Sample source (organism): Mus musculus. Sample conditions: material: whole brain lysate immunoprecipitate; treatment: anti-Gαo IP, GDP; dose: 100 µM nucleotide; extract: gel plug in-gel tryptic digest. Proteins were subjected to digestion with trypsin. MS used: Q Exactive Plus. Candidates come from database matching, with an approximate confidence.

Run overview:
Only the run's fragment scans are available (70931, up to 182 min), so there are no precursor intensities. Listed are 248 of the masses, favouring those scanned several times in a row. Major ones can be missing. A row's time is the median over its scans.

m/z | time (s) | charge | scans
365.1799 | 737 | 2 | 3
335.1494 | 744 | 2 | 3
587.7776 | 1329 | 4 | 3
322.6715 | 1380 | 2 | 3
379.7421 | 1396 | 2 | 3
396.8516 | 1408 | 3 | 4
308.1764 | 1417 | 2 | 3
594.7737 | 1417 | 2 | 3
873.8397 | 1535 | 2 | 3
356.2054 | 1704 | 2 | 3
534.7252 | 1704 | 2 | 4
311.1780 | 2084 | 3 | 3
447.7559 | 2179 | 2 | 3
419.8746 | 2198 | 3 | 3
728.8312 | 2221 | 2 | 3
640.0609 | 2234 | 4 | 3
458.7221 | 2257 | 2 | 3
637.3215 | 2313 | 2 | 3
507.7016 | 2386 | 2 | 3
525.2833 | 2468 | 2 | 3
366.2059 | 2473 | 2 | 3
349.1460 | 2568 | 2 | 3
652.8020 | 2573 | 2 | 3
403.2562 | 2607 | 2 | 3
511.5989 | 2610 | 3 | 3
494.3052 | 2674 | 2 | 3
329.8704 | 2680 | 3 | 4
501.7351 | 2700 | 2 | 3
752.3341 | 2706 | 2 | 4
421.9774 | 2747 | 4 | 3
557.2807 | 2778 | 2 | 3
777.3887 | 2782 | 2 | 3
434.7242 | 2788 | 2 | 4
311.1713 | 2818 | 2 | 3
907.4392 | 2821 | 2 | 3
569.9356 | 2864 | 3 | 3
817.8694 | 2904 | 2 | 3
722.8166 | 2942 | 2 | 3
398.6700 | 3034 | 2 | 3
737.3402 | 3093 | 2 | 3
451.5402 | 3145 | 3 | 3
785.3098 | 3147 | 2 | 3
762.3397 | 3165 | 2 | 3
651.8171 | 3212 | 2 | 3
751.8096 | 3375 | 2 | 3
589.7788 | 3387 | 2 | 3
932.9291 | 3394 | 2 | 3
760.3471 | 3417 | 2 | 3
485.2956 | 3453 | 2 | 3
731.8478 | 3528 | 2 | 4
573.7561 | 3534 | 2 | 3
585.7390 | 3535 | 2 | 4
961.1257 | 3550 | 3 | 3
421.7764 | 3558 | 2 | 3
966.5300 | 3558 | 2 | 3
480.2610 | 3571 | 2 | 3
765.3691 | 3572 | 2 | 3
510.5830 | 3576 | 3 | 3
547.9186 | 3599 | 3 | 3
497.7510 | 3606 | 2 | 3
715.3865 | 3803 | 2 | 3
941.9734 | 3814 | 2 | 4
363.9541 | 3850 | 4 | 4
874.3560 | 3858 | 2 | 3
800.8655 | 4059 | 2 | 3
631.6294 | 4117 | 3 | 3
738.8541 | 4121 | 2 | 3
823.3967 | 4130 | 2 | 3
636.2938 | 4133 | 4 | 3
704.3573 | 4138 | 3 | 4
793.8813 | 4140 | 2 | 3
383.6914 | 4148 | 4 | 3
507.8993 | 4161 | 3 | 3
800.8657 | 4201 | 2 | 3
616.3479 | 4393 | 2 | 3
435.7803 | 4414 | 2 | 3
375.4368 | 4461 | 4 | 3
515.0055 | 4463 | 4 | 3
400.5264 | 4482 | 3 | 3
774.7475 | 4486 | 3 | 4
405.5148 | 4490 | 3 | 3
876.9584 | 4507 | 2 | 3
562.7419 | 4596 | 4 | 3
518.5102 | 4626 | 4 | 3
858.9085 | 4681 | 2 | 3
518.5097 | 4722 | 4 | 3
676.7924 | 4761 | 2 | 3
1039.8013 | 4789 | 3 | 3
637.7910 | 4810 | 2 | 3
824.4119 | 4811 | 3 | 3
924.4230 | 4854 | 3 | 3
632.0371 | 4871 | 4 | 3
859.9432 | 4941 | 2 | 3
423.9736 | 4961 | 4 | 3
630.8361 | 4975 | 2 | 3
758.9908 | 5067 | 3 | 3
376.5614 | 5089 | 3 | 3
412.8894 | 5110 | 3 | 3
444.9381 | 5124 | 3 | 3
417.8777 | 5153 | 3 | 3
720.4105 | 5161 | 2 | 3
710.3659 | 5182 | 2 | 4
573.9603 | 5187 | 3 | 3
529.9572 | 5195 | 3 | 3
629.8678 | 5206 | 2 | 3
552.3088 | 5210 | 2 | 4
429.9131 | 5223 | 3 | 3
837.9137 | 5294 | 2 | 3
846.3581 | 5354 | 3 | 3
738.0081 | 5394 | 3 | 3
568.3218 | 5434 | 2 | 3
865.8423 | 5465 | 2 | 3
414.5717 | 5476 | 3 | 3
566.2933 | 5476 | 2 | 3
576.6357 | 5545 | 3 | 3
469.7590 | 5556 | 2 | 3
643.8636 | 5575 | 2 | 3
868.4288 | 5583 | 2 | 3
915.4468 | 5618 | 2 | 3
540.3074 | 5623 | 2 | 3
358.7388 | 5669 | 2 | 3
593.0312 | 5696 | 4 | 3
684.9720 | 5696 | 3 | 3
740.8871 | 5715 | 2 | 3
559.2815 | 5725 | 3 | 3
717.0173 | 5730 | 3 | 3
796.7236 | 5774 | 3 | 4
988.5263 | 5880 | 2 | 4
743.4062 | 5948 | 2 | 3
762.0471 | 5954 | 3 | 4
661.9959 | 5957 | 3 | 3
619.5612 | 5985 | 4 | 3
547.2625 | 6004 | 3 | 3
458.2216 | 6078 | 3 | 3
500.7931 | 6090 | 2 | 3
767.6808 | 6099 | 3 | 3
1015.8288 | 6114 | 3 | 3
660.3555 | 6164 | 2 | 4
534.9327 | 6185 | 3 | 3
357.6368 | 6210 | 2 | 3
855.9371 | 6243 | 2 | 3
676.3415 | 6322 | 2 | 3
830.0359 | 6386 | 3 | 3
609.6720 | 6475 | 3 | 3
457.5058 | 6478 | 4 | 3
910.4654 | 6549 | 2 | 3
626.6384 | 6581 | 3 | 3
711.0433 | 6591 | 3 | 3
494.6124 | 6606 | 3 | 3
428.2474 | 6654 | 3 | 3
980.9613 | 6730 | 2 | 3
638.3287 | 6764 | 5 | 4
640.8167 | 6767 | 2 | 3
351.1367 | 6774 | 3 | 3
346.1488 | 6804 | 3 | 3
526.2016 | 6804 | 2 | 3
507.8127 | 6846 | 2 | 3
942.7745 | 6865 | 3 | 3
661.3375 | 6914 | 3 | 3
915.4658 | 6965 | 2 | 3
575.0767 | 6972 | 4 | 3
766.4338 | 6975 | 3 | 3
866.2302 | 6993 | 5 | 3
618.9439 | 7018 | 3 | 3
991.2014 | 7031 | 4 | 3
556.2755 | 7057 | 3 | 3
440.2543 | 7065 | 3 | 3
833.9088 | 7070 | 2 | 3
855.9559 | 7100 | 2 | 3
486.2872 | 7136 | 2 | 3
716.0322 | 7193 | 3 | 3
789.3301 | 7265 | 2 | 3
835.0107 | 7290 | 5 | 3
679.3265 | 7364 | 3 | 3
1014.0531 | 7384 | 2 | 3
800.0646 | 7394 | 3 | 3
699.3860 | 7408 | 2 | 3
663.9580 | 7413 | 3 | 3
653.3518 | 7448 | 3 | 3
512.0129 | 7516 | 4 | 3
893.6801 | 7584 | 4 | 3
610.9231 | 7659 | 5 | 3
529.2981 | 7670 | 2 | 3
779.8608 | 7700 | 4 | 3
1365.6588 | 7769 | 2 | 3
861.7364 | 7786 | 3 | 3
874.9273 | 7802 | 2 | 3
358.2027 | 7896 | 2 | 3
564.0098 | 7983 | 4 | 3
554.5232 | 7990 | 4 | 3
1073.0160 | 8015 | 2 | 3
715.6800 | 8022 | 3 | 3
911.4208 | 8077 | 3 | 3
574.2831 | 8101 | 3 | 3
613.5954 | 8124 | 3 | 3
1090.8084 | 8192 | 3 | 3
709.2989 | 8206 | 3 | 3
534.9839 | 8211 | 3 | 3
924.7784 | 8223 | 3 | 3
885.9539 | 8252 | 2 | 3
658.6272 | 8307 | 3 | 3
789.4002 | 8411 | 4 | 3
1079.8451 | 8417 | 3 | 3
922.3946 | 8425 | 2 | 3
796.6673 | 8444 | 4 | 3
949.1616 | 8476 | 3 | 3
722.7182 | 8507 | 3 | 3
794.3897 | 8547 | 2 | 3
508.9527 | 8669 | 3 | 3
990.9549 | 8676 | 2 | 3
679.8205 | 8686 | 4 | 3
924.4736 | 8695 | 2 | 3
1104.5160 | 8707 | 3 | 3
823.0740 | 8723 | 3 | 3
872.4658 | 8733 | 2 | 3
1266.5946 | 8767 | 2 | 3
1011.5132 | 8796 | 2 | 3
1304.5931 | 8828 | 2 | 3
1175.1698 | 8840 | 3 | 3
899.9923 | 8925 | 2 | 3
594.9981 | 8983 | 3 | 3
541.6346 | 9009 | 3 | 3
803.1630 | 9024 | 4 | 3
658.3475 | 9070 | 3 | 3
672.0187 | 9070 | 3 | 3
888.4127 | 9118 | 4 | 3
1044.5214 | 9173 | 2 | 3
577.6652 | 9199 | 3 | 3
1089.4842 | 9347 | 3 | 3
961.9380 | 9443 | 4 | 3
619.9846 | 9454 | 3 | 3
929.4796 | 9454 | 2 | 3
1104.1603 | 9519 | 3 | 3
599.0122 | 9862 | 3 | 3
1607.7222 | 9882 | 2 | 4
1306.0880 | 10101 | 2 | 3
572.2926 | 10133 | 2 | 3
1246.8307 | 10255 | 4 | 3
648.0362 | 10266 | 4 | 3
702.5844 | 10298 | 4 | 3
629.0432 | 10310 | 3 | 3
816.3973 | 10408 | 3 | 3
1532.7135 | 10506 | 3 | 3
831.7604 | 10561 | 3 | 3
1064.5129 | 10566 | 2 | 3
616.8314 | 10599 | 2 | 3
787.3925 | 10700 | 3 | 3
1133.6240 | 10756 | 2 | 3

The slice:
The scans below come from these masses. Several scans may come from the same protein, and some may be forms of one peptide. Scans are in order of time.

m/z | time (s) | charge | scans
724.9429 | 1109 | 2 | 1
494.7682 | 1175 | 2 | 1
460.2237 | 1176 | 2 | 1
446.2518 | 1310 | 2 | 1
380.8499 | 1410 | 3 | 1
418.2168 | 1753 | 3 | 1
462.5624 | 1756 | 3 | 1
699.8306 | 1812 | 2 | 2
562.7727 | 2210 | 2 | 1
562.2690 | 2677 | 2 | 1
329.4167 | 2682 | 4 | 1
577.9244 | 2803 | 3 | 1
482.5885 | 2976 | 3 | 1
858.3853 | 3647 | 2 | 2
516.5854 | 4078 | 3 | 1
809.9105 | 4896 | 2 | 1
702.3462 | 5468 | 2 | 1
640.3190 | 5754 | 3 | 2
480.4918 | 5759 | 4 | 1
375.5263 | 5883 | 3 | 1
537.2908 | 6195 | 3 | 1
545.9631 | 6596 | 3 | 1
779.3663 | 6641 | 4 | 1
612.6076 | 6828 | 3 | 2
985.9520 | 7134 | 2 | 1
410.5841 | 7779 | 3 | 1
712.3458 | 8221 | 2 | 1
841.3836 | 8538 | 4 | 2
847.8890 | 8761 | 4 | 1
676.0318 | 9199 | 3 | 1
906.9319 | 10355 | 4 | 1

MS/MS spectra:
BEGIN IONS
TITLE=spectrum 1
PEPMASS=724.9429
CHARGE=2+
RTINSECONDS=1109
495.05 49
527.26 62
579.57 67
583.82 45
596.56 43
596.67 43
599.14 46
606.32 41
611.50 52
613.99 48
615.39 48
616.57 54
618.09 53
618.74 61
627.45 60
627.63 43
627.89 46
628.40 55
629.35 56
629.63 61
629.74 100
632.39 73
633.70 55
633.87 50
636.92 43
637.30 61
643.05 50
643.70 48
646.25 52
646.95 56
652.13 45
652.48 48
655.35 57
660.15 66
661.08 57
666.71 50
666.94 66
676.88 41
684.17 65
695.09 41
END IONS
Interpretation: not identified

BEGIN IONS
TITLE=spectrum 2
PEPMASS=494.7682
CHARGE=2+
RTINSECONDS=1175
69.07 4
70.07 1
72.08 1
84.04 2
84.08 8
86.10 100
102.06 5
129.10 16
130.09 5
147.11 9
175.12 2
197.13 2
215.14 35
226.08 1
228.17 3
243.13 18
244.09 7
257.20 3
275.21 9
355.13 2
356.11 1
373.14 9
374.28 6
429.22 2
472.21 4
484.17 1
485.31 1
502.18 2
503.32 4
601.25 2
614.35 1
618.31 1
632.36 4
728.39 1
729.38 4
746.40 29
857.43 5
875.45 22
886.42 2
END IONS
Interpretation: IENEEVKK
Assignment confidence: 0.99
Source protein: SLIT-ROBO Rho GTPase-activating protein 2 (Srgap2, Q91Z67)
Explained peaks: 72.08 is imm V; 84.04 is imm E-H2O; 84.08 is imm K-NH3; 86.10 is imm L/I; 102.06 is imm E; 129.10 is y1-H2O; 130.09 is y1-NH3; 147.11 is y1; 215.14 is a2; 226.08 is int. EN-H2O; 228.17 is int. VK; 243.13 is b2; 244.09 is int. EN; 257.20 is y2-H2O; 275.21 is y2; 355.13 is int. ENE-H2O; 373.14 is int. ENE; 374.28 is y3; 429.22 is y7-H2O(2+); 472.21 is int. NEEV; 485.31 is y4-H2O; 502.18 is int. ENEE; 503.32 is y4; 614.35 is y5-H2O; 632.36 is y5; 728.39 is y6-H2O; 729.38 is y6-NH3; 746.40 is y6; 857.43 is y7-H2O; 875.45 is y7

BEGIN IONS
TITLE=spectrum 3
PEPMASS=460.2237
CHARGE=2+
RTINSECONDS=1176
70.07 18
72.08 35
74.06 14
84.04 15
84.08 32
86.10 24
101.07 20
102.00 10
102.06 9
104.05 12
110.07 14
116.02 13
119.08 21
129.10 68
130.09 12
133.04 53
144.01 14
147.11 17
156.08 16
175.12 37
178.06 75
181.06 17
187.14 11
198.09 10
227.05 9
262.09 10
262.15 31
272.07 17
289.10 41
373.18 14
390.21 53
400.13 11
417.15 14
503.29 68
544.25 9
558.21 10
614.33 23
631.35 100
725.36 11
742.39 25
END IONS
Interpretation: C[+57.0215]QQLQSR
Assignment confidence: 0.99
Source protein: SLIT-ROBO Rho GTPase-activating protein 2 (Srgap2, Q91Z67)
Explained peaks: 84.04 is imm Q-NH3; 86.10 is imm L/I; 101.07 is imm Q; 133.04 is a1; 175.12 is y1; 262.15 is y2; 272.07 is b2-NH3; 289.10 is b2; 373.18 is y3-NH3; 390.21 is y3; 400.13 is b3-NH3; 417.15 is b3; 503.29 is y4; 614.33 is y5-NH3; 631.35 is y5; 742.39 is y6-NH3

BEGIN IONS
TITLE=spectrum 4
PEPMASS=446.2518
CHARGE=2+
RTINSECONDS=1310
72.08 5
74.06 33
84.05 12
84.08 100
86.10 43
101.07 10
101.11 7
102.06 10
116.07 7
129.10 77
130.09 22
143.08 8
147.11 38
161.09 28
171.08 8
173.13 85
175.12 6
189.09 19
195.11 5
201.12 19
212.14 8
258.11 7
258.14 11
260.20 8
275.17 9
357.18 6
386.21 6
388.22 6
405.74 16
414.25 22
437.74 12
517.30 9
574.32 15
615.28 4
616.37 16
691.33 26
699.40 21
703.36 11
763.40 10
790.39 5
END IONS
Interpretation: KM[+15.9949]VEQLK
Assignment confidence: 0.99
Source protein: Guanine nucleotide-binding protein G(I)/G(S)/G(O) subunit gamma-3 (Gng3, P63216)
Explained peaks: 72.08 is imm V; 84.05 is imm E-H2O; 84.08 is imm K-NH3; 86.10 is imm L/I; 101.07 is imm Q; 101.11 is a1; 102.06 is imm E; 129.10 is y1-H2O; 130.09 is y1-NH3; 147.11 is y1; 212.14 is b2-CH4SO; 260.20 is y2; 357.18 is int. VEQ; 414.25 is precursor-CH4SO(2+); 437.74 is precursor-NH3(2+); 517.30 is y4; 615.28 is b5-NH3; 616.37 is y5; 699.40 is y6-CH4SO; 763.40 is y6

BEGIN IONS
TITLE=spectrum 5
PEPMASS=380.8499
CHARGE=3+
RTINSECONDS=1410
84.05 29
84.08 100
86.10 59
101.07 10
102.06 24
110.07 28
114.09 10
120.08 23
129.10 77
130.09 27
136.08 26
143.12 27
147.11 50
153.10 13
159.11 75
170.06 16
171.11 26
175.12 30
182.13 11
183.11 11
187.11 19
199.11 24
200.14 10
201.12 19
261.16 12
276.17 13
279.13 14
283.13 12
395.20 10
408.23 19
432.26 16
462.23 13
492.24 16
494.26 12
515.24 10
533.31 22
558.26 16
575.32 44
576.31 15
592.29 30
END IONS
Interpretation: KQEM[+15.9949]EAFNK
Assignment confidence: 0.90
Source protein: Spectrin beta chain (Sptbn2, Q68FG2)
Explained peaks: 84.05 is imm E-H2O; 84.08 is imm K-NH3; 101.07 is imm Q; 102.06 is imm E; 120.08 is imm F; 129.10 is y1-H2O; 130.09 is y1-NH3; 147.11 is y1; 261.16 is y2; 408.23 is y3; 462.23 is y4-NH3

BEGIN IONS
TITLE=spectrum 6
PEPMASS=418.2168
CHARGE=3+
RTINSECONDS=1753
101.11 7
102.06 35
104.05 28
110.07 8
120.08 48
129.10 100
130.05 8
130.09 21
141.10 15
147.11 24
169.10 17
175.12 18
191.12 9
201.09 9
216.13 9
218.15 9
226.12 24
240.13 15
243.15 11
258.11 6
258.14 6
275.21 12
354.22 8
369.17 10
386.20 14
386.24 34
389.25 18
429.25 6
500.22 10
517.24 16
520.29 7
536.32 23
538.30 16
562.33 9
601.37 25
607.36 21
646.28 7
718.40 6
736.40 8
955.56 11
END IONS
Interpretation: KQEMEAFNKK
Assignment confidence: 0.99
Source protein: Spectrin beta chain (Sptbn2, Q68FG2)
Explained peaks: 101.11 is a1; 102.06 is imm E; 104.05 is imm M; 120.08 is b2-H2O(2+); 129.10 is y1-H2O; 130.09 is y1-NH3; 147.11 is y1; 201.09 is int. EA; 240.13 is b2-NH3; 243.15 is int. NK; 258.11 is int. QE; 275.21 is y2; 369.17 is b3-NH3; 386.20 is b3; 389.25 is y3; 500.22 is b4-NH3; 517.24 is b4; 536.32 is y4; 607.36 is y5; 646.28 is b5; 736.40 is y6

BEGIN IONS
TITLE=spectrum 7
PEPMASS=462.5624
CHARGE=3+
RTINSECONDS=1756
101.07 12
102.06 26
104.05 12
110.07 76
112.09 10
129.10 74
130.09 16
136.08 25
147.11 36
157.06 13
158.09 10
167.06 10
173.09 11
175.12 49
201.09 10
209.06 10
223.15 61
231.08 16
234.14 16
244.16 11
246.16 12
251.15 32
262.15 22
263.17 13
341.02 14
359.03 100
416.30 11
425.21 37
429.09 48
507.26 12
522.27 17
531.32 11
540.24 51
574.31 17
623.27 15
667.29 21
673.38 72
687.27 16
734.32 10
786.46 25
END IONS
Interpretation: KKAEIEM[+15.9949]DYSR
Assignment confidence: 0.99
Source protein: SLIT-ROBO Rho GTPase-activating protein 2 (Srgap2, Q91Z67)
Explained peaks: 102.06 is imm E; 104.05 is imm M; 112.09 is imm R-NH3; 129.10 is b2(2+); 136.08 is imm Y; 158.09 is y1-NH3; 175.12 is y1; 262.15 is y2; 425.21 is y3; 540.24 is y4; 623.27 is y5-CH4SO; 687.27 is y5

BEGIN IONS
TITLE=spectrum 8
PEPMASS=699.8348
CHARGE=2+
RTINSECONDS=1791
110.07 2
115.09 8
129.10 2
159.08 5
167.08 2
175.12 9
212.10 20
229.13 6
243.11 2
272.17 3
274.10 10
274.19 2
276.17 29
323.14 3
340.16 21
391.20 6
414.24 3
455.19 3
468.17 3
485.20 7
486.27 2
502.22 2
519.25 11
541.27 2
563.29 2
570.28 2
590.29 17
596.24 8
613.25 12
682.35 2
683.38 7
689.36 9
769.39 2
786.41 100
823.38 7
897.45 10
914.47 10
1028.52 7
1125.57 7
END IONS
Interpretation: TGDPNQPVAQDTR
Assignment confidence: 0.99
Source protein: Neuroligin 4-like (Nlgn4l, B0F2B4)
Explained peaks: 159.08 is b2; 175.12 is y1; 212.10 is int. PN; 243.11 is int. NQ; 274.10 is b3; 276.17 is y2; 340.16 is int. PNQ; 391.20 is y3; 455.19 is int. DPNQ; 468.17 is b5-NH3; 485.20 is b5; 502.22 is y4-NH3; 519.25 is y4; 563.29 is y10(2+); 590.29 is y5; 596.24 is b6-NH3; 613.25 is b6; 689.36 is y6; 769.39 is y7-NH3; 786.41 is y7; 897.45 is y8-NH3; 914.47 is y8; 1028.52 is y9; 1125.57 is y10

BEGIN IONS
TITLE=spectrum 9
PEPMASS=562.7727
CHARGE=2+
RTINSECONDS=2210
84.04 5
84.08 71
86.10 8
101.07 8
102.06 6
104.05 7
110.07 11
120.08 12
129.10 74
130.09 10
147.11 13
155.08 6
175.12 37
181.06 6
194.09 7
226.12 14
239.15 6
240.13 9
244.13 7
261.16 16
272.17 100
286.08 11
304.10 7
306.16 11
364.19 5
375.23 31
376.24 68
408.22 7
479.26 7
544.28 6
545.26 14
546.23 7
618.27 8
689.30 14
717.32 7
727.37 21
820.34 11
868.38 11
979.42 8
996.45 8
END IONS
Relative to scan 5, this peptide measures about 16.00 Da lighter. Recurring here: that scan's y1, y2 and y3.
Interpretation: KQEMEAFNK
Assignment confidence: 0.99
Source protein: Spectrin beta chain (Sptbn2, Q68FG2)
Explained peaks: 84.04 is imm E-H2O; 84.08 is imm K-NH3; 101.07 is imm Q; 102.06 is imm E; 104.05 is imm M; 120.08 is imm F; 129.10 is y1-H2O; 130.09 is y1-NH3; 147.11 is y1; 239.15 is b2-H2O; 240.13 is y4(2+); 244.13 is y2-NH3; 261.16 is y2; 408.22 is y3; 479.26 is y4; 717.32 is b6; 868.38 is y7; 979.42 is y8-NH3; 996.45 is y8

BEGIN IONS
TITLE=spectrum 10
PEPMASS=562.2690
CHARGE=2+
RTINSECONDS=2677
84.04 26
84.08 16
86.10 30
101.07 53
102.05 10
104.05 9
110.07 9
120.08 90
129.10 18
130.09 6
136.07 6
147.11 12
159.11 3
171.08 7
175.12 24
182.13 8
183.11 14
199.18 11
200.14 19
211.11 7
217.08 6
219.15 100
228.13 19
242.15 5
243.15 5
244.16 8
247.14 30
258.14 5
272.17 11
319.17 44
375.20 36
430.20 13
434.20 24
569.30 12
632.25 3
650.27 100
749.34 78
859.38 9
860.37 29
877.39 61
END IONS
Interpretation: FVQVSEDSGR
Assignment confidence: 0.90
Source protein: SLIT-ROBO Rho GTPase-activating protein 2 (Srgap2, Q91Z67)
Explained peaks: 84.04 is imm E-H2O; 101.07 is imm Q; 102.05 is imm E; 120.08 is imm F; 175.12 is y1; 200.14 is int. VQ-CO; 217.08 is int. SE; 219.15 is a2; 228.13 is int. VQ; 247.14 is b2; 319.17 is y3; 375.20 is b3; 430.20 is y8-H2O(2+); 434.20 is y4; 632.25 is y6-H2O; 650.27 is y6; 749.34 is y7; 859.38 is y8-H2O; 860.37 is y8-NH3; 877.39 is y8

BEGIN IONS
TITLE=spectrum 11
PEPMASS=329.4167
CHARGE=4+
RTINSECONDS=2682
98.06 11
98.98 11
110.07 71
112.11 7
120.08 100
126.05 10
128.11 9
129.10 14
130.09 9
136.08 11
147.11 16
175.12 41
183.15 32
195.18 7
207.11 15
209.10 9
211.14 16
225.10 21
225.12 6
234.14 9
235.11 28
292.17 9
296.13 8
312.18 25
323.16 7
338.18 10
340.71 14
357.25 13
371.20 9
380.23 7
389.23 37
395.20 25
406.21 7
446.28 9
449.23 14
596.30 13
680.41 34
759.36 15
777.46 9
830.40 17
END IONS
Interpretation: IFSHAYFHHR
Assignment confidence: 0.99
Source protein: MOB-like protein phocein (Mob4, Q6PEB6)
Explained peaks: 110.07 is imm H; 120.08 is imm F; 136.08 is imm Y; 175.12 is y1; 207.11 is int. FS-CO; 209.10 is int. HA; 225.10 is int. SH; 225.12 is y3(2+); 235.11 is int. FS; 296.13 is int. SHA; 312.18 is y2; 323.16 is y7(3+); 449.23 is y3; 596.30 is y4; 759.36 is y5; 830.40 is y6

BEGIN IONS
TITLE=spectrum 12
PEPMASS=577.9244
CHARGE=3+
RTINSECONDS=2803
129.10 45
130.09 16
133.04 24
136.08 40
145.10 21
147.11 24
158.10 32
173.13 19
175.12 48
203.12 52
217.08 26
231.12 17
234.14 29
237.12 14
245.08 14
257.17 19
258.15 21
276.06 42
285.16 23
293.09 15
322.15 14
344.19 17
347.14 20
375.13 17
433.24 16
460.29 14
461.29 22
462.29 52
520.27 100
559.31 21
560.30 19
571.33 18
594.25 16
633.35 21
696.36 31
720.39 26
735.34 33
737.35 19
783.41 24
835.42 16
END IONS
Interpretation: TYHM[+15.9949]YNADSISAQSK
Assignment confidence: 0.99
Source protein: SLIT-ROBO Rho GTPase-activating protein 2 (Srgap2, Q91Z67)
Explained peaks: 129.10 is y1-H2O; 130.09 is y1-NH3; 136.08 is imm Y; 147.11 is y1; 234.14 is y2; 237.12 is a2; 344.19 is y3-H2O; 433.24 is y4; 520.27 is y5; 633.35 is y6; 720.39 is y7; 835.42 is y8

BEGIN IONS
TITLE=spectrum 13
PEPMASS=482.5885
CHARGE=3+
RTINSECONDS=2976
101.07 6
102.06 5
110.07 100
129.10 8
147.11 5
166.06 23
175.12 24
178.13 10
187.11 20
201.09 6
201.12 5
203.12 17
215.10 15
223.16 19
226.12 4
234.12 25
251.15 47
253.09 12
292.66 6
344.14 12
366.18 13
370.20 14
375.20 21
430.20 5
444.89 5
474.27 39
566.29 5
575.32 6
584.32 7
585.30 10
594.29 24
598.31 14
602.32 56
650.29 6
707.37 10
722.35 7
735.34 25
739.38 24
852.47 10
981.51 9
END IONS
Interpretation: LHDVELHQVAER
Assignment confidence: 0.99
Source protein: Guanine nucleotide-binding protein subunit beta-5 (Gnb5, P62881)
Explained peaks: 101.07 is imm Q; 102.06 is imm E; 110.07 is imm H; 175.12 is y1; 187.11 is int. DV-CO; 201.09 is int. AE; 215.10 is int. DV; 223.16 is a2; 251.15 is b2; 253.09 is int. HD; 292.66 is y5-H2O(2+); 344.14 is int. DVE; 366.18 is b3; 370.20 is y6(2+); 375.20 is y3; 444.89 is y11(3+); 474.27 is y4; 566.29 is a5; 584.32 is y5-H2O; 585.30 is y5-NH3; 594.29 is b5; 598.31 is y10(2+); 602.32 is y5; 707.37 is b6; 739.38 is y6; 852.47 is y7; 981.51 is y8

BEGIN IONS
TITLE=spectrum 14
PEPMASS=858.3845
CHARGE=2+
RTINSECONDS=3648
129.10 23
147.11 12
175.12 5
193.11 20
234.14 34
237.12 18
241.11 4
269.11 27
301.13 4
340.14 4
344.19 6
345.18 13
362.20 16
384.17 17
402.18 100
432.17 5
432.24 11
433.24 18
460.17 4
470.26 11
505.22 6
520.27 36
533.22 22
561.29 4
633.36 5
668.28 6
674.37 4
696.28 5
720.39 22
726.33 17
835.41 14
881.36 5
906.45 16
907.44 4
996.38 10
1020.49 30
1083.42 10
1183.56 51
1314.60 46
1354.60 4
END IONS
Against scan 12, this peptide measures about 16.00 Da lighter. Recurring here: scan 12's y1, y2, y4, y5, y6, y7 and y8.
Interpretation: TYHMYNADSISAQSK
Assignment confidence: 0.99
Source protein: SLIT-ROBO Rho GTPase-activating protein 2 (Srgap2, Q91Z67)
Explained peaks: 129.10 is y1-H2O; 147.11 is y1; 234.14 is y2; 237.12 is a2; 241.11 is int. HM-CO; 269.11 is int. HM; 301.13 is int. YH; 344.19 is y3-H2O; 345.18 is y3-NH3; 362.20 is y3; 384.17 is b3-H2O; 402.18 is b3; 432.17 is int. YHM; 433.24 is y4; 505.22 is a4; 520.27 is y5; 533.22 is b4; 633.36 is y6; 668.28 is a5; 696.28 is b5; 720.39 is y7; 726.33 is y13(2+); 835.41 is y8; 881.36 is b7; 906.45 is y9; 996.38 is b8; 1020.49 is y10; 1083.42 is b9; 1183.56 is y11; 1314.60 is y12

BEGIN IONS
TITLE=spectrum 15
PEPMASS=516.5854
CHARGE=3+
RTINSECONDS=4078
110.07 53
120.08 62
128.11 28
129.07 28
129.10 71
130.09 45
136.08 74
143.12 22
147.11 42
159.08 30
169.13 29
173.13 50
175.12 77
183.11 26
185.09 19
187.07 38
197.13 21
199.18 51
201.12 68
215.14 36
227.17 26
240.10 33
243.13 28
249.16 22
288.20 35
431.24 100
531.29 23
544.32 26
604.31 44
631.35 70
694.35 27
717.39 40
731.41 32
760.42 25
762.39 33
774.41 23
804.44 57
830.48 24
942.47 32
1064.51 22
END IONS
Interpretation: GETPVNSTMSIGQAR
Assignment confidence: 0.99
Source protein: Guanine nucleotide-binding protein G(I)/G(S)/G(O) subunit gamma-3 (Gng3, P63216)
Explained peaks: 159.08 is a2; 175.12 is y1; 187.07 is b2; 431.24 is y4; 544.32 is y5; 631.35 is y6; 762.39 is y7; 1064.51 is y10

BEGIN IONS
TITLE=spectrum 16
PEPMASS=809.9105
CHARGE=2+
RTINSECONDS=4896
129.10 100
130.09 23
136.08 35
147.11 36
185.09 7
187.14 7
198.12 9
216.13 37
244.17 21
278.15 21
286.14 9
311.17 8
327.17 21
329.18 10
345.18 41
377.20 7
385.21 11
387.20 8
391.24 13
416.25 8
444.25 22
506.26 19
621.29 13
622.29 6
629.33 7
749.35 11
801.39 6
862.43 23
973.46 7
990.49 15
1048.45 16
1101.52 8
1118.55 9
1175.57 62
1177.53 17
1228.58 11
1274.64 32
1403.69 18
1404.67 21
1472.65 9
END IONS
Interpretation: SKEVGQQLQDDLMK
Assignment confidence: 0.99
Source protein: SLIT-ROBO Rho GTPase-activating protein 2 (Srgap2, Q91Z67)
Explained peaks: 129.10 is y1-H2O; 130.09 is y1-NH3; 147.11 is y1; 198.12 is b2-H2O; 216.13 is b2; 278.15 is y2; 286.14 is int. EVG; 327.17 is b3-H2O; 345.18 is b3; 391.24 is y3; 416.25 is a4; 444.25 is b4; 506.26 is y4; 621.29 is y5; 629.33 is b6; 749.35 is y6; 801.39 is precursor-NH3(2+); 862.43 is y7; 973.46 is y8-NH3; 990.49 is y8; 1101.52 is y9-NH3; 1118.55 is y9; 1175.57 is y10; 1228.58 is b11; 1274.64 is y11; 1403.69 is y12

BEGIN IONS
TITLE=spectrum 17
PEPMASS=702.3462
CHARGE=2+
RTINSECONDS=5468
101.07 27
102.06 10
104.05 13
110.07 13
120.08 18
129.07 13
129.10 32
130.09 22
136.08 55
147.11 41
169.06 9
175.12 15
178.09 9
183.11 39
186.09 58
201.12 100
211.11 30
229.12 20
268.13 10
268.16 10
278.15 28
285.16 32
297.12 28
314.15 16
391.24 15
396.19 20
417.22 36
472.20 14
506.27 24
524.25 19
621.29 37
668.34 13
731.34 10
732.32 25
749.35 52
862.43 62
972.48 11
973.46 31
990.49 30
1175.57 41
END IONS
Relative to scan 16, this peptide measures about 215.13 Da lighter. The peaks in common include scan 16's y2, y3, y4, y5, y6, y7, y8 and y10. Shifted by that mass: scan 16's b4 to 229.12 (b2 here).
Interpretation: EVGQQLQDDLMK
Assignment confidence: 0.99
Source protein: SLIT-ROBO Rho GTPase-activating protein 2 (Srgap2, Q91Z67)
Explained peaks: 101.07 is imm Q; 102.06 is a1; 104.05 is imm M; 129.10 is y1-H2O; 130.09 is y1-NH3; 147.11 is y1; 186.09 is int. GQ; 201.12 is a2; 211.11 is b2-H2O; 229.12 is b2; 268.13 is b3-H2O; 278.15 is y2; 285.16 is int. VGQ; 314.15 is int. GQQ; 391.24 is y3; 396.19 is b4-H2O; 472.20 is int. LQDD; 506.27 is y4; 524.25 is b5-H2O; 621.29 is y5; 731.34 is y6-H2O; 732.32 is y6-NH3; 749.35 is y6; 862.43 is y7; 972.48 is y8-H2O; 973.46 is y8-NH3; 990.49 is y8; 1175.57 is y10

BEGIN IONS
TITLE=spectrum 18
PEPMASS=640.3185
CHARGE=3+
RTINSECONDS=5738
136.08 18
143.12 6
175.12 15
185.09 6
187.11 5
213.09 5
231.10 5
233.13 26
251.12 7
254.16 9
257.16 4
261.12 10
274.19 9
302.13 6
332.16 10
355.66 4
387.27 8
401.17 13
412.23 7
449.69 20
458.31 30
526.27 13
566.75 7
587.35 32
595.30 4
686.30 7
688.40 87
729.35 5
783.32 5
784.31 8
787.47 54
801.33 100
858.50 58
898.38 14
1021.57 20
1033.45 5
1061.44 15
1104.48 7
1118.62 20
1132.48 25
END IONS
Interpretation: RPSANC[+57.0215]DPYAVTEAIVR
Assignment confidence: 0.99
Source protein: Glutamine synthetase (Glul, P15105)
Explained peaks: 136.08 is imm Y; 175.12 is y1; 185.09 is int. PS; 213.09 is int. DP; 231.10 is int. TE; 233.13 is int. PY-CO; 254.16 is b2; 257.16 is y2-NH3; 261.12 is int. PY; 274.19 is y2; 302.13 is int. TEA; 332.16 is int. PYA; 387.27 is y3; 401.17 is b7(2+); 412.23 is b4; 449.69 is b8(2+); 458.31 is y4; 526.27 is b5; 566.75 is b10(2+); 587.35 is y5; 686.30 is b6; 688.40 is y6; 783.32 is b7-H2O; 784.31 is b7-NH3; 787.47 is y7; 801.33 is b7; 858.50 is y8; 898.38 is b8; 1021.57 is y9; 1033.45 is a9; 1061.44 is b9; 1104.48 is a10; 1118.62 is y10; 1132.48 is b10

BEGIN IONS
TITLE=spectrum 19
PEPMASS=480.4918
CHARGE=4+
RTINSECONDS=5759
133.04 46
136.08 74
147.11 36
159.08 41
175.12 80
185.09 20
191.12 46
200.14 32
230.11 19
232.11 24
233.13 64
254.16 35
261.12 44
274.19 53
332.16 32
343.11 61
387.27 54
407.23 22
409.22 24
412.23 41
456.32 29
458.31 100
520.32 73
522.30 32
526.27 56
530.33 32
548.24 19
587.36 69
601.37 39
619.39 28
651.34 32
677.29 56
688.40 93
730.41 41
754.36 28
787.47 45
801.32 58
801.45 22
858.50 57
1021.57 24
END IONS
The same neutral mass as scan 18, at another charge and at about the same time. Recurring here: that scan's y2, y3, y4, y5, y6, y7, y8 and y9.
Interpretation: RPSANC[+57.0215]DPYAVTEAIVR
Assignment confidence: 0.99
Source protein: Glutamine synthetase (Glul, P15105)
Explained peaks: 133.04 is imm C(cam); 136.08 is imm Y; 159.08 is int. SA; 175.12 is y1; 185.09 is int. PS; 233.13 is int. PY-CO; 254.16 is b2; 261.12 is int. PY; 274.19 is y2; 332.16 is int. PYA; 387.27 is y3; 412.23 is b4; 458.31 is y4; 526.27 is b5; 587.36 is y5; 688.40 is y6; 754.36 is y13(2+); 787.47 is y7; 858.50 is y8; 1021.57 is y9

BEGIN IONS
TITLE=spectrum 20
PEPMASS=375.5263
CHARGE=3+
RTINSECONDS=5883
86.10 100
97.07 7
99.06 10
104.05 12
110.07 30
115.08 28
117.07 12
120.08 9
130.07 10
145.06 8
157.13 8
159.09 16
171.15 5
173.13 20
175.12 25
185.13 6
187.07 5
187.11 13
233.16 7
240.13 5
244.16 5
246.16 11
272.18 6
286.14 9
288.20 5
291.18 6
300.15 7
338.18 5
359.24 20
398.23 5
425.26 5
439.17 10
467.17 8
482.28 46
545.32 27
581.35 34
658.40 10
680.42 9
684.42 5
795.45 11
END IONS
Interpretation: [+26.0157]-MGDHLWIAR
Assignment confidence: 0.80
Also possible: other [0.20]
Source protein: Glutamine synthetase (Glul, P15105), if the peptide is right
Explained peaks: 86.10 is imm L/I; 104.05 is imm M; 110.07 is imm H; 130.07 is a1; 157.13 is int. IA-CO; 159.09 is imm W; 175.12 is y1; 185.13 is int. IA; 246.16 is y2; 359.24 is y3; 398.23 is y6(2+); 439.17 is a4; 467.17 is b4; 545.32 is y4; 658.40 is y5

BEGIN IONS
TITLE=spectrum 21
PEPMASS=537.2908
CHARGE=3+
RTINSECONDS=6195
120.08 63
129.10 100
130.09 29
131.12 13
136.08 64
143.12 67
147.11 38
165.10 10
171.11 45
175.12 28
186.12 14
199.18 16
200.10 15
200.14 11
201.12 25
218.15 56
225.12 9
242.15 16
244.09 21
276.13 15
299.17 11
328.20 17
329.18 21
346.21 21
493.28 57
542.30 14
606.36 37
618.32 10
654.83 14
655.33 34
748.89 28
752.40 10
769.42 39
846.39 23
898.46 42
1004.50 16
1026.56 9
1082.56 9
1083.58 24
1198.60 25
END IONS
Interpretation: LGLQDGKEYLFQAK
Assignment confidence: 0.99
Source protein: Spectrin beta chain (Sptbn2, Q68FG2)
Explained peaks: 120.08 is imm F; 129.10 is y1-H2O; 130.09 is y1-NH3; 136.08 is imm Y; 143.12 is a2; 147.11 is y1; 171.11 is b2; 186.12 is int. GK; 200.10 is int. QA; 200.14 is y2-H2O; 201.12 is y2-NH3; 218.15 is y2; 242.15 is int. LQ; 244.09 is int. QD; 276.13 is int. FQ; 299.17 is int. GLQ; 328.20 is y3-H2O; 329.18 is y3-NH3; 346.21 is y3; 493.28 is y4; 542.30 is y9(2+); 606.36 is y5; 654.83 is y11-H2O(2+); 655.33 is y11-NH3(2+); 748.89 is y13(2+); 752.40 is y6-NH3; 769.42 is y6; 898.46 is y7; 1004.50 is b9; 1026.56 is y8; 1083.58 is y9; 1198.60 is y10

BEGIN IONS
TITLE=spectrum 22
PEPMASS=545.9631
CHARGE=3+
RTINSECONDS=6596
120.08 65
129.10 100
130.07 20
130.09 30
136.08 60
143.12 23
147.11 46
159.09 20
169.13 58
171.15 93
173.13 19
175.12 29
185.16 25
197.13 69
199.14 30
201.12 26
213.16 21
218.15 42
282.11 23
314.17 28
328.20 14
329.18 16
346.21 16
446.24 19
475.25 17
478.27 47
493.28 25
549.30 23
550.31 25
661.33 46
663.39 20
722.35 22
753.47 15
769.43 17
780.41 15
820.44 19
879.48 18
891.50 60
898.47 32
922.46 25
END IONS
Compared with scan 21, the neutral mass is about 26.02 Da heavier. Shared peaks include that scan's y1, y2, y3, y4, y6 and y7. Shifted by that mass: scan 21's b2 to 197.13.
Interpretation: [+26.0157]-LGLQDGKEYLFQAK
Assignment confidence: 0.85
Also possible: other [0.15]
Source protein: Spectrin beta chain (Sptbn2, Q68FG2)
Explained peaks: 120.08 is imm F; 129.10 is y1-H2O; 130.09 is y1-NH3; 136.08 is imm Y; 147.11 is y1; 169.13 is a2; 197.13 is b2; 201.12 is y2-NH3; 218.15 is y2; 328.20 is y3-H2O; 329.18 is y3-NH3; 346.21 is y3; 493.28 is y4; 769.43 is y6; 898.47 is y7

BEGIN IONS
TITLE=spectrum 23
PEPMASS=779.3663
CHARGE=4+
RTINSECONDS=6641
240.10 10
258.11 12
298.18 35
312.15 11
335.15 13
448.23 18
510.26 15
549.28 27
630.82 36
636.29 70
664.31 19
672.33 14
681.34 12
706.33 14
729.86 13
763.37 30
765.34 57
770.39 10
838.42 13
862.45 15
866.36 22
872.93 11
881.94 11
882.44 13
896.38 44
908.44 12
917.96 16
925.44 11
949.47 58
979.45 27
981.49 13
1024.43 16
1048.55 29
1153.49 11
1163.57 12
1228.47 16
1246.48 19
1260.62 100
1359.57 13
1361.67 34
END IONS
Interpretation: SSEAAHGATLPTRGPELSAQEQMEGMLC[+57.0215]R
Assignment confidence: 0.90
Source protein: Spectrin beta chain (Sptbn2, Q68FG2)
Explained peaks: 335.15 is y2; 448.23 is y3; 636.29 is y5; 765.34 is y6; 838.42 is b17(2+); 872.93 is b18-H2O(2+); 881.94 is b18(2+); 882.44 is b18(2+) 13C; 896.38 is y7; 908.44 is b19-H2O(2+); 925.44 is b10; 981.49 is b20(2+); 1024.43 is y8; 1153.49 is y9

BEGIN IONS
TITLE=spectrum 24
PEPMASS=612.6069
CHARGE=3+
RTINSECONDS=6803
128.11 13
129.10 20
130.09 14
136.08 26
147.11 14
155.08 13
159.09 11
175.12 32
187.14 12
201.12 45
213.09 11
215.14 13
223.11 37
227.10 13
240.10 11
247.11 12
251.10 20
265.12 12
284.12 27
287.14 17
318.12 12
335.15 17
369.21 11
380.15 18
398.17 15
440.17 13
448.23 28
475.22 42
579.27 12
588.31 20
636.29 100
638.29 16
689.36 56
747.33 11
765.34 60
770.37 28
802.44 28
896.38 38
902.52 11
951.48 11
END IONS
Against scan 23, this peptide measures about 1278.64 Da lighter. Shared peaks include that scan's y2, y3, y5, y6 and y7.
Interpretation: GPELSAQEQMEGMLC[+57.0215]R
Assignment confidence: 0.99
Source protein: Spectrin beta chain (Sptbn2, Q68FG2)
Explained peaks: 155.08 is b2; 175.12 is y1; 284.12 is b3; 287.14 is int. SAQ; 318.12 is y2-NH3; 335.15 is y2; 440.17 is y7-NH3(2+); 448.23 is y3; 579.27 is y4; 636.29 is y5; 747.33 is y6-H2O; 765.34 is y6; 896.38 is y7

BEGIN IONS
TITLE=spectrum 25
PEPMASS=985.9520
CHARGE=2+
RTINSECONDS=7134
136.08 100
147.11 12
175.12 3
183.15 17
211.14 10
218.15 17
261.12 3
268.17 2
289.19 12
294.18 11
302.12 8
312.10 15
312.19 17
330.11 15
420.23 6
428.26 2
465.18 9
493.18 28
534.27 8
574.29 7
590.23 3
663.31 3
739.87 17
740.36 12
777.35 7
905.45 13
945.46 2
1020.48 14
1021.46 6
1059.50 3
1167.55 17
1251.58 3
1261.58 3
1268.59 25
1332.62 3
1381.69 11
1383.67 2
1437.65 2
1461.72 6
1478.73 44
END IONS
Interpretation: C[+39.9949]SVYPLTFDKNENMAAK
Assignment confidence: 0.70
Also possible: other [0.30]
Source protein: Guanine nucleotide-binding protein subunit beta-5 (Gnb5, P62881), if the peptide is right
Explained peaks: 136.08 is imm Y; 147.11 is y1; 183.15 is int. PL-CO; 211.14 is int. PL; 218.15 is y2; 261.12 is int. YP; 289.19 is y3; 294.18 is int. PLT-H2O; 302.12 is a3; 312.10 is b3-H2O; 312.19 is int. PLT; 330.11 is b3; 420.23 is y4; 465.18 is a4; 493.18 is b4; 534.27 is y5; 574.29 is int. PLTFD; 590.23 is b5; 663.31 is y6; 739.87 is y13(2+); 777.35 is y7; 905.45 is y8; 1020.48 is y9; 1167.55 is y10; 1251.58 is y11-NH3; 1268.59 is y11; 1381.69 is y12; 1437.65 is b12; 1478.73 is y13

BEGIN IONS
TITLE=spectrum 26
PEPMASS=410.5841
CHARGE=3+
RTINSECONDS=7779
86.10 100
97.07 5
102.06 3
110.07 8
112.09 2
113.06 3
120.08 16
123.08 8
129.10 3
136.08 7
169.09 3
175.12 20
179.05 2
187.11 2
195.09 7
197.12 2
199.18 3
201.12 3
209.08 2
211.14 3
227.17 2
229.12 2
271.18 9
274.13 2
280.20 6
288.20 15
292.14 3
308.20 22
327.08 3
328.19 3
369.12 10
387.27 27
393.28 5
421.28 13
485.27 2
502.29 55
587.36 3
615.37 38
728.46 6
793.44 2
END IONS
Interpretation: GHPPLLLDVLR
Assignment confidence: 0.99
Source protein: Peroxisomal membrane protein 11B (Pex11b, Q9Z210)
Explained peaks: 86.10 is imm L/I; 110.07 is imm H; 112.09 is imm R-NH3; 175.12 is y1; 195.09 is b2; 199.18 is int. LL-CO; 201.12 is int. LD-CO; 211.14 is int. PL; 227.17 is int. LL; 229.12 is int. LD; 271.18 is y2-NH3; 274.13 is b3-H2O; 288.20 is y2; 292.14 is b3; 308.20 is y5(2+); 328.19 is int. LDV; 387.27 is y3; 421.28 is y7(2+); 485.27 is y4-NH3; 502.29 is y4; 615.37 is b6; 728.46 is b7

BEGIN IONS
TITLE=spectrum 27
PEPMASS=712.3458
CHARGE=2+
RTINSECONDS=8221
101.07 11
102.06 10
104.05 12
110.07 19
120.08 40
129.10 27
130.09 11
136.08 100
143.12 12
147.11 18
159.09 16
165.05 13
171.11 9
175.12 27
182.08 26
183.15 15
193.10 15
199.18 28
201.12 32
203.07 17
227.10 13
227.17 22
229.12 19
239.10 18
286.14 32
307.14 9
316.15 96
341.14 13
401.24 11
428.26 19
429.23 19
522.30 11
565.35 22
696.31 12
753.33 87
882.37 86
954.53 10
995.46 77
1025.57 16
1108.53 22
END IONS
Interpretation: SLDLISTTSEDSR
Assignment confidence: 0.60
Also possible: other [0.40]
Source protein: Taste receptor type 2 (Tas2r131, Q7M708), if the peptide is right
Explained peaks: 102.06 is imm E; 175.12 is y1; 201.12 is b2; 316.15 is b3; 401.24 is a4; 429.23 is b4; 882.37 is y8; 995.46 is y9; 1108.53 is y10

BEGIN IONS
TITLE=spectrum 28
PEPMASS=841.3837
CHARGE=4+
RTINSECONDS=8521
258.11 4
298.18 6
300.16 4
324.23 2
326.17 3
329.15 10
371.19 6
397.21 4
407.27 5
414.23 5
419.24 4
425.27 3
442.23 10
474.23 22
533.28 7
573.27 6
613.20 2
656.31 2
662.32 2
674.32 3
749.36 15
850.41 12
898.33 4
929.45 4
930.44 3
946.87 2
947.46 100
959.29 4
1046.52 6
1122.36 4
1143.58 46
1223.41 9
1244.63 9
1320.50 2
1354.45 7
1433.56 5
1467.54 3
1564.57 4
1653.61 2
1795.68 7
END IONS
Interpretation: AAADLMTYC[+57.0215]DAHAC[+57.0215]EDPLITPVPTSENPFR
Assignment confidence: 0.99
Source protein: Guanine nucleotide-binding protein G(I)/G(S)/G(O) subunit gamma-3 (Gng3, P63216)
Explained peaks: 258.11 is int. AAD; 298.18 is int. TPV; 300.16 is int. ADL; 324.23 is int. PLI; 326.17 is int. DPL; 329.15 is b4; 371.19 is int. AADL; 414.23 is a5; 419.24 is y3; 425.27 is int. PLIT; 442.23 is b5; 474.23 is y8(2+); 533.28 is y4; 573.27 is b6; 656.31 is b7-H2O; 662.32 is y5; 674.32 is b7; 749.36 is y6; 850.41 is y7; 898.33 is b16(2+); 929.45 is y8-H2O; 946.87 is b17(2+); 947.46 is y8; 1046.52 is y9; 1143.58 is y10; 1244.63 is y11; 1795.68 is b16

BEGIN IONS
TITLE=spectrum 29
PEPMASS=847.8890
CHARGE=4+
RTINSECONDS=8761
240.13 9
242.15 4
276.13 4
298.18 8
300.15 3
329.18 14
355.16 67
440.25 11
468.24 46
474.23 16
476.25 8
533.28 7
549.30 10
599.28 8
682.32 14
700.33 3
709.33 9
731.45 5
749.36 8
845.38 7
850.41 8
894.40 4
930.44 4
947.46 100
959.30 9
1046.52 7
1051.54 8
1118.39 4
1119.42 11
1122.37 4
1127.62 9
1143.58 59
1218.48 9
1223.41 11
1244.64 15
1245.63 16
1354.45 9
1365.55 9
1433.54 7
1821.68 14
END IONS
Interpretation: [+26.0157]-AAADLMTYC[+57.0215]DAHAC[+57.0215]EDPLITPVPTSENPFR
Assignment confidence: 0.40
Also possible: other [0.60]
Source protein: Guanine nucleotide-binding protein G(I)/G(S)/G(O) subunit gamma-3 (Gng3, P63216), if the peptide is right
Explained peaks: 240.13 is b3; 298.18 is int. TPV; 300.15 is int. ADL; 355.16 is b4; 440.25 is a5; 468.24 is b5; 474.23 is y8(2+); 533.28 is y4; 599.28 is b6; 682.32 is b7-H2O; 700.33 is b7; 749.36 is y6; 845.38 is b8-H2O; 850.41 is y7; 947.46 is y8; 1046.52 is y9; 1143.58 is y10; 1244.64 is y11; 1245.63 is y11 13C; 1821.68 is b16

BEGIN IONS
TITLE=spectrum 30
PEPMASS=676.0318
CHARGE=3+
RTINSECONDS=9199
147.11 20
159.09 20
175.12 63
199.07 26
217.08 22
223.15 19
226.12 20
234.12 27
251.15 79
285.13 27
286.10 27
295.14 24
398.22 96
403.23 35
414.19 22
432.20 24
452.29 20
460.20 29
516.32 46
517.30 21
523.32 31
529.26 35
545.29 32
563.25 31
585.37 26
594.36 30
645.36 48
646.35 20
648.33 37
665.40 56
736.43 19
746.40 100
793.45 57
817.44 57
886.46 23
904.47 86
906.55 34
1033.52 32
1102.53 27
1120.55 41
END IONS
Interpretation: APGALLAAAGLSESATEIVER
Assignment confidence: 0.99
Source protein: Vacuolar protein sorting-associated protein 51 homolog (Vps51, Q3UVL4)
Explained peaks: 175.12 is y1; 199.07 is int. SE-H2O; 217.08 is int. SE; 226.12 is b3; 403.23 is y3; 452.29 is int. PGALL; 516.32 is y4; 523.32 is b6; 594.36 is b7; 645.36 is y5; 665.40 is b8; 736.43 is b9; 746.40 is y6; 793.45 is b10; 817.44 is y7; 886.46 is y8-H2O; 904.47 is y8; 906.55 is b11; 1033.52 is y9; 1102.53 is y10-H2O; 1120.55 is y10

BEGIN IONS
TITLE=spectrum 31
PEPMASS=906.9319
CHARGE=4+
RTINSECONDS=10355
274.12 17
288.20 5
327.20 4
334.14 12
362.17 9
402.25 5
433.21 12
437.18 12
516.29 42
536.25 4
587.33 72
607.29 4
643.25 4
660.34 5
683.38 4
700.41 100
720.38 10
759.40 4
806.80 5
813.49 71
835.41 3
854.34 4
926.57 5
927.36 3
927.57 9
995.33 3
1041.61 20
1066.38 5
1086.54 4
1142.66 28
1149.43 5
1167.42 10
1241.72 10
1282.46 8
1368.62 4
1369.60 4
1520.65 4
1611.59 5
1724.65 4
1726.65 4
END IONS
Interpretation: none found

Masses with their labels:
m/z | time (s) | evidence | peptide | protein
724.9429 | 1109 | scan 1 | unknown | -
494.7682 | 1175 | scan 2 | IENEEVKK | Srgap2
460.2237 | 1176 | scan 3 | C[+57.0215]QQLQSR | Srgap2
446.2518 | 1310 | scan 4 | KM[+15.9949]VEQLK | Gng3
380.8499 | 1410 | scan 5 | KQEM[+15.9949]EAFNK | Sptbn2
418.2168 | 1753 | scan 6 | KQEMEAFNKK | Sptbn2
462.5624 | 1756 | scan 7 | KKAEIEM[+15.9949]DYSR | Srgap2
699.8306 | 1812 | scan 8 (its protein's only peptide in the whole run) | TGDPNQPVAQDTR | Nlgn4l (rests on one peptide)
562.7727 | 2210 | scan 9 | KQEMEAFNK | Sptbn2
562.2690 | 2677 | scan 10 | FVQVSEDSGR | Srgap2
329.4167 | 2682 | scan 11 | IFSHAYFHHR | Mob4
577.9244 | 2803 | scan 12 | TYHM[+15.9949]YNADSISAQSK | Srgap2
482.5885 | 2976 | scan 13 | LHDVELHQVAER | Gnb5
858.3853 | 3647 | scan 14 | TYHMYNADSISAQSK | Srgap2
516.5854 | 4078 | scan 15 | GETPVNSTMSIGQAR | Gng3
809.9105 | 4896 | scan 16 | SKEVGQQLQDDLMK | Srgap2
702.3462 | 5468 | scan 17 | EVGQQLQDDLMK | Srgap2
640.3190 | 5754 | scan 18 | RPSANC[+57.0215]DPYAVTEAIVR | Glul
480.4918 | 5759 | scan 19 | RPSANC[+57.0215]DPYAVTEAIVR | Glul
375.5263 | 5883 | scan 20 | [+26.0157]-MGDHLWIAR (uncertain) | Glul, if the peptide is right
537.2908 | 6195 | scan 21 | LGLQDGKEYLFQAK | Sptbn2
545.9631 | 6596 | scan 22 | [+26.0157]-LGLQDGKEYLFQAK | Sptbn2
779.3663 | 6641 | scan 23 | SSEAAHGATLPTRGPELSAQEQMEGMLC[+57.0215]R | Sptbn2
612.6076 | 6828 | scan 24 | GPELSAQEQMEGMLC[+57.0215]R | Sptbn2
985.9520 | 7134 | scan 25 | C[+39.9949]SVYPLTFDKNENMAAK (uncertain) | Gnb5, if the peptide is right
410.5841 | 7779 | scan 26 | GHPPLLLDVLR | Pex11b
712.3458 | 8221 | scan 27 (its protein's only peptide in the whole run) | SLDLISTTSEDSR (uncertain) | Tas2r131, if the peptide is right (rests on one peptide)
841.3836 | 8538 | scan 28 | AAADLMTYC[+57.0215]DAHAC[+57.0215]EDPLITPVPTSENPFR | Gng3
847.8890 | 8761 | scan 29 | [+26.0157]-AAADLMTYC[+57.0215]DAHAC[+57.0215]EDPLITPVPTSENPFR (only a guess) | Gng3, if the peptide is right
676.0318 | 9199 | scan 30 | APGALLAAAGLSESATEIVER | Vps51
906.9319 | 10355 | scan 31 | unknown | -

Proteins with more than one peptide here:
- Scans 2, 3, 7, 10, 12, 14, 16 and 17: 7 peptides of SLIT-ROBO Rho GTPase-activating protein 2 (Srgap2, Q91Z67). These scans cover residues 55-65, 128-137, 142-155, 166-180, 370-376 and 382-389 of its 1071 residues.
- Scans 4, 15 and 28: 3 peptides of Guanine nucleotide-binding protein G(I)/G(S)/G(O) subunit gamma-3 (Gng3, P63216). These scans cover residues 3-24 and 37-66 of its 75 residues. Scan 29 may belong here too.
- Scans 5, 6, 9, 21, 22, 23 and 24: 5 peptides of Spectrin beta chain (Sptbn2, Q68FG2). These scans cover residues 2199-2237 and 2298-2311 of its 2388 residues.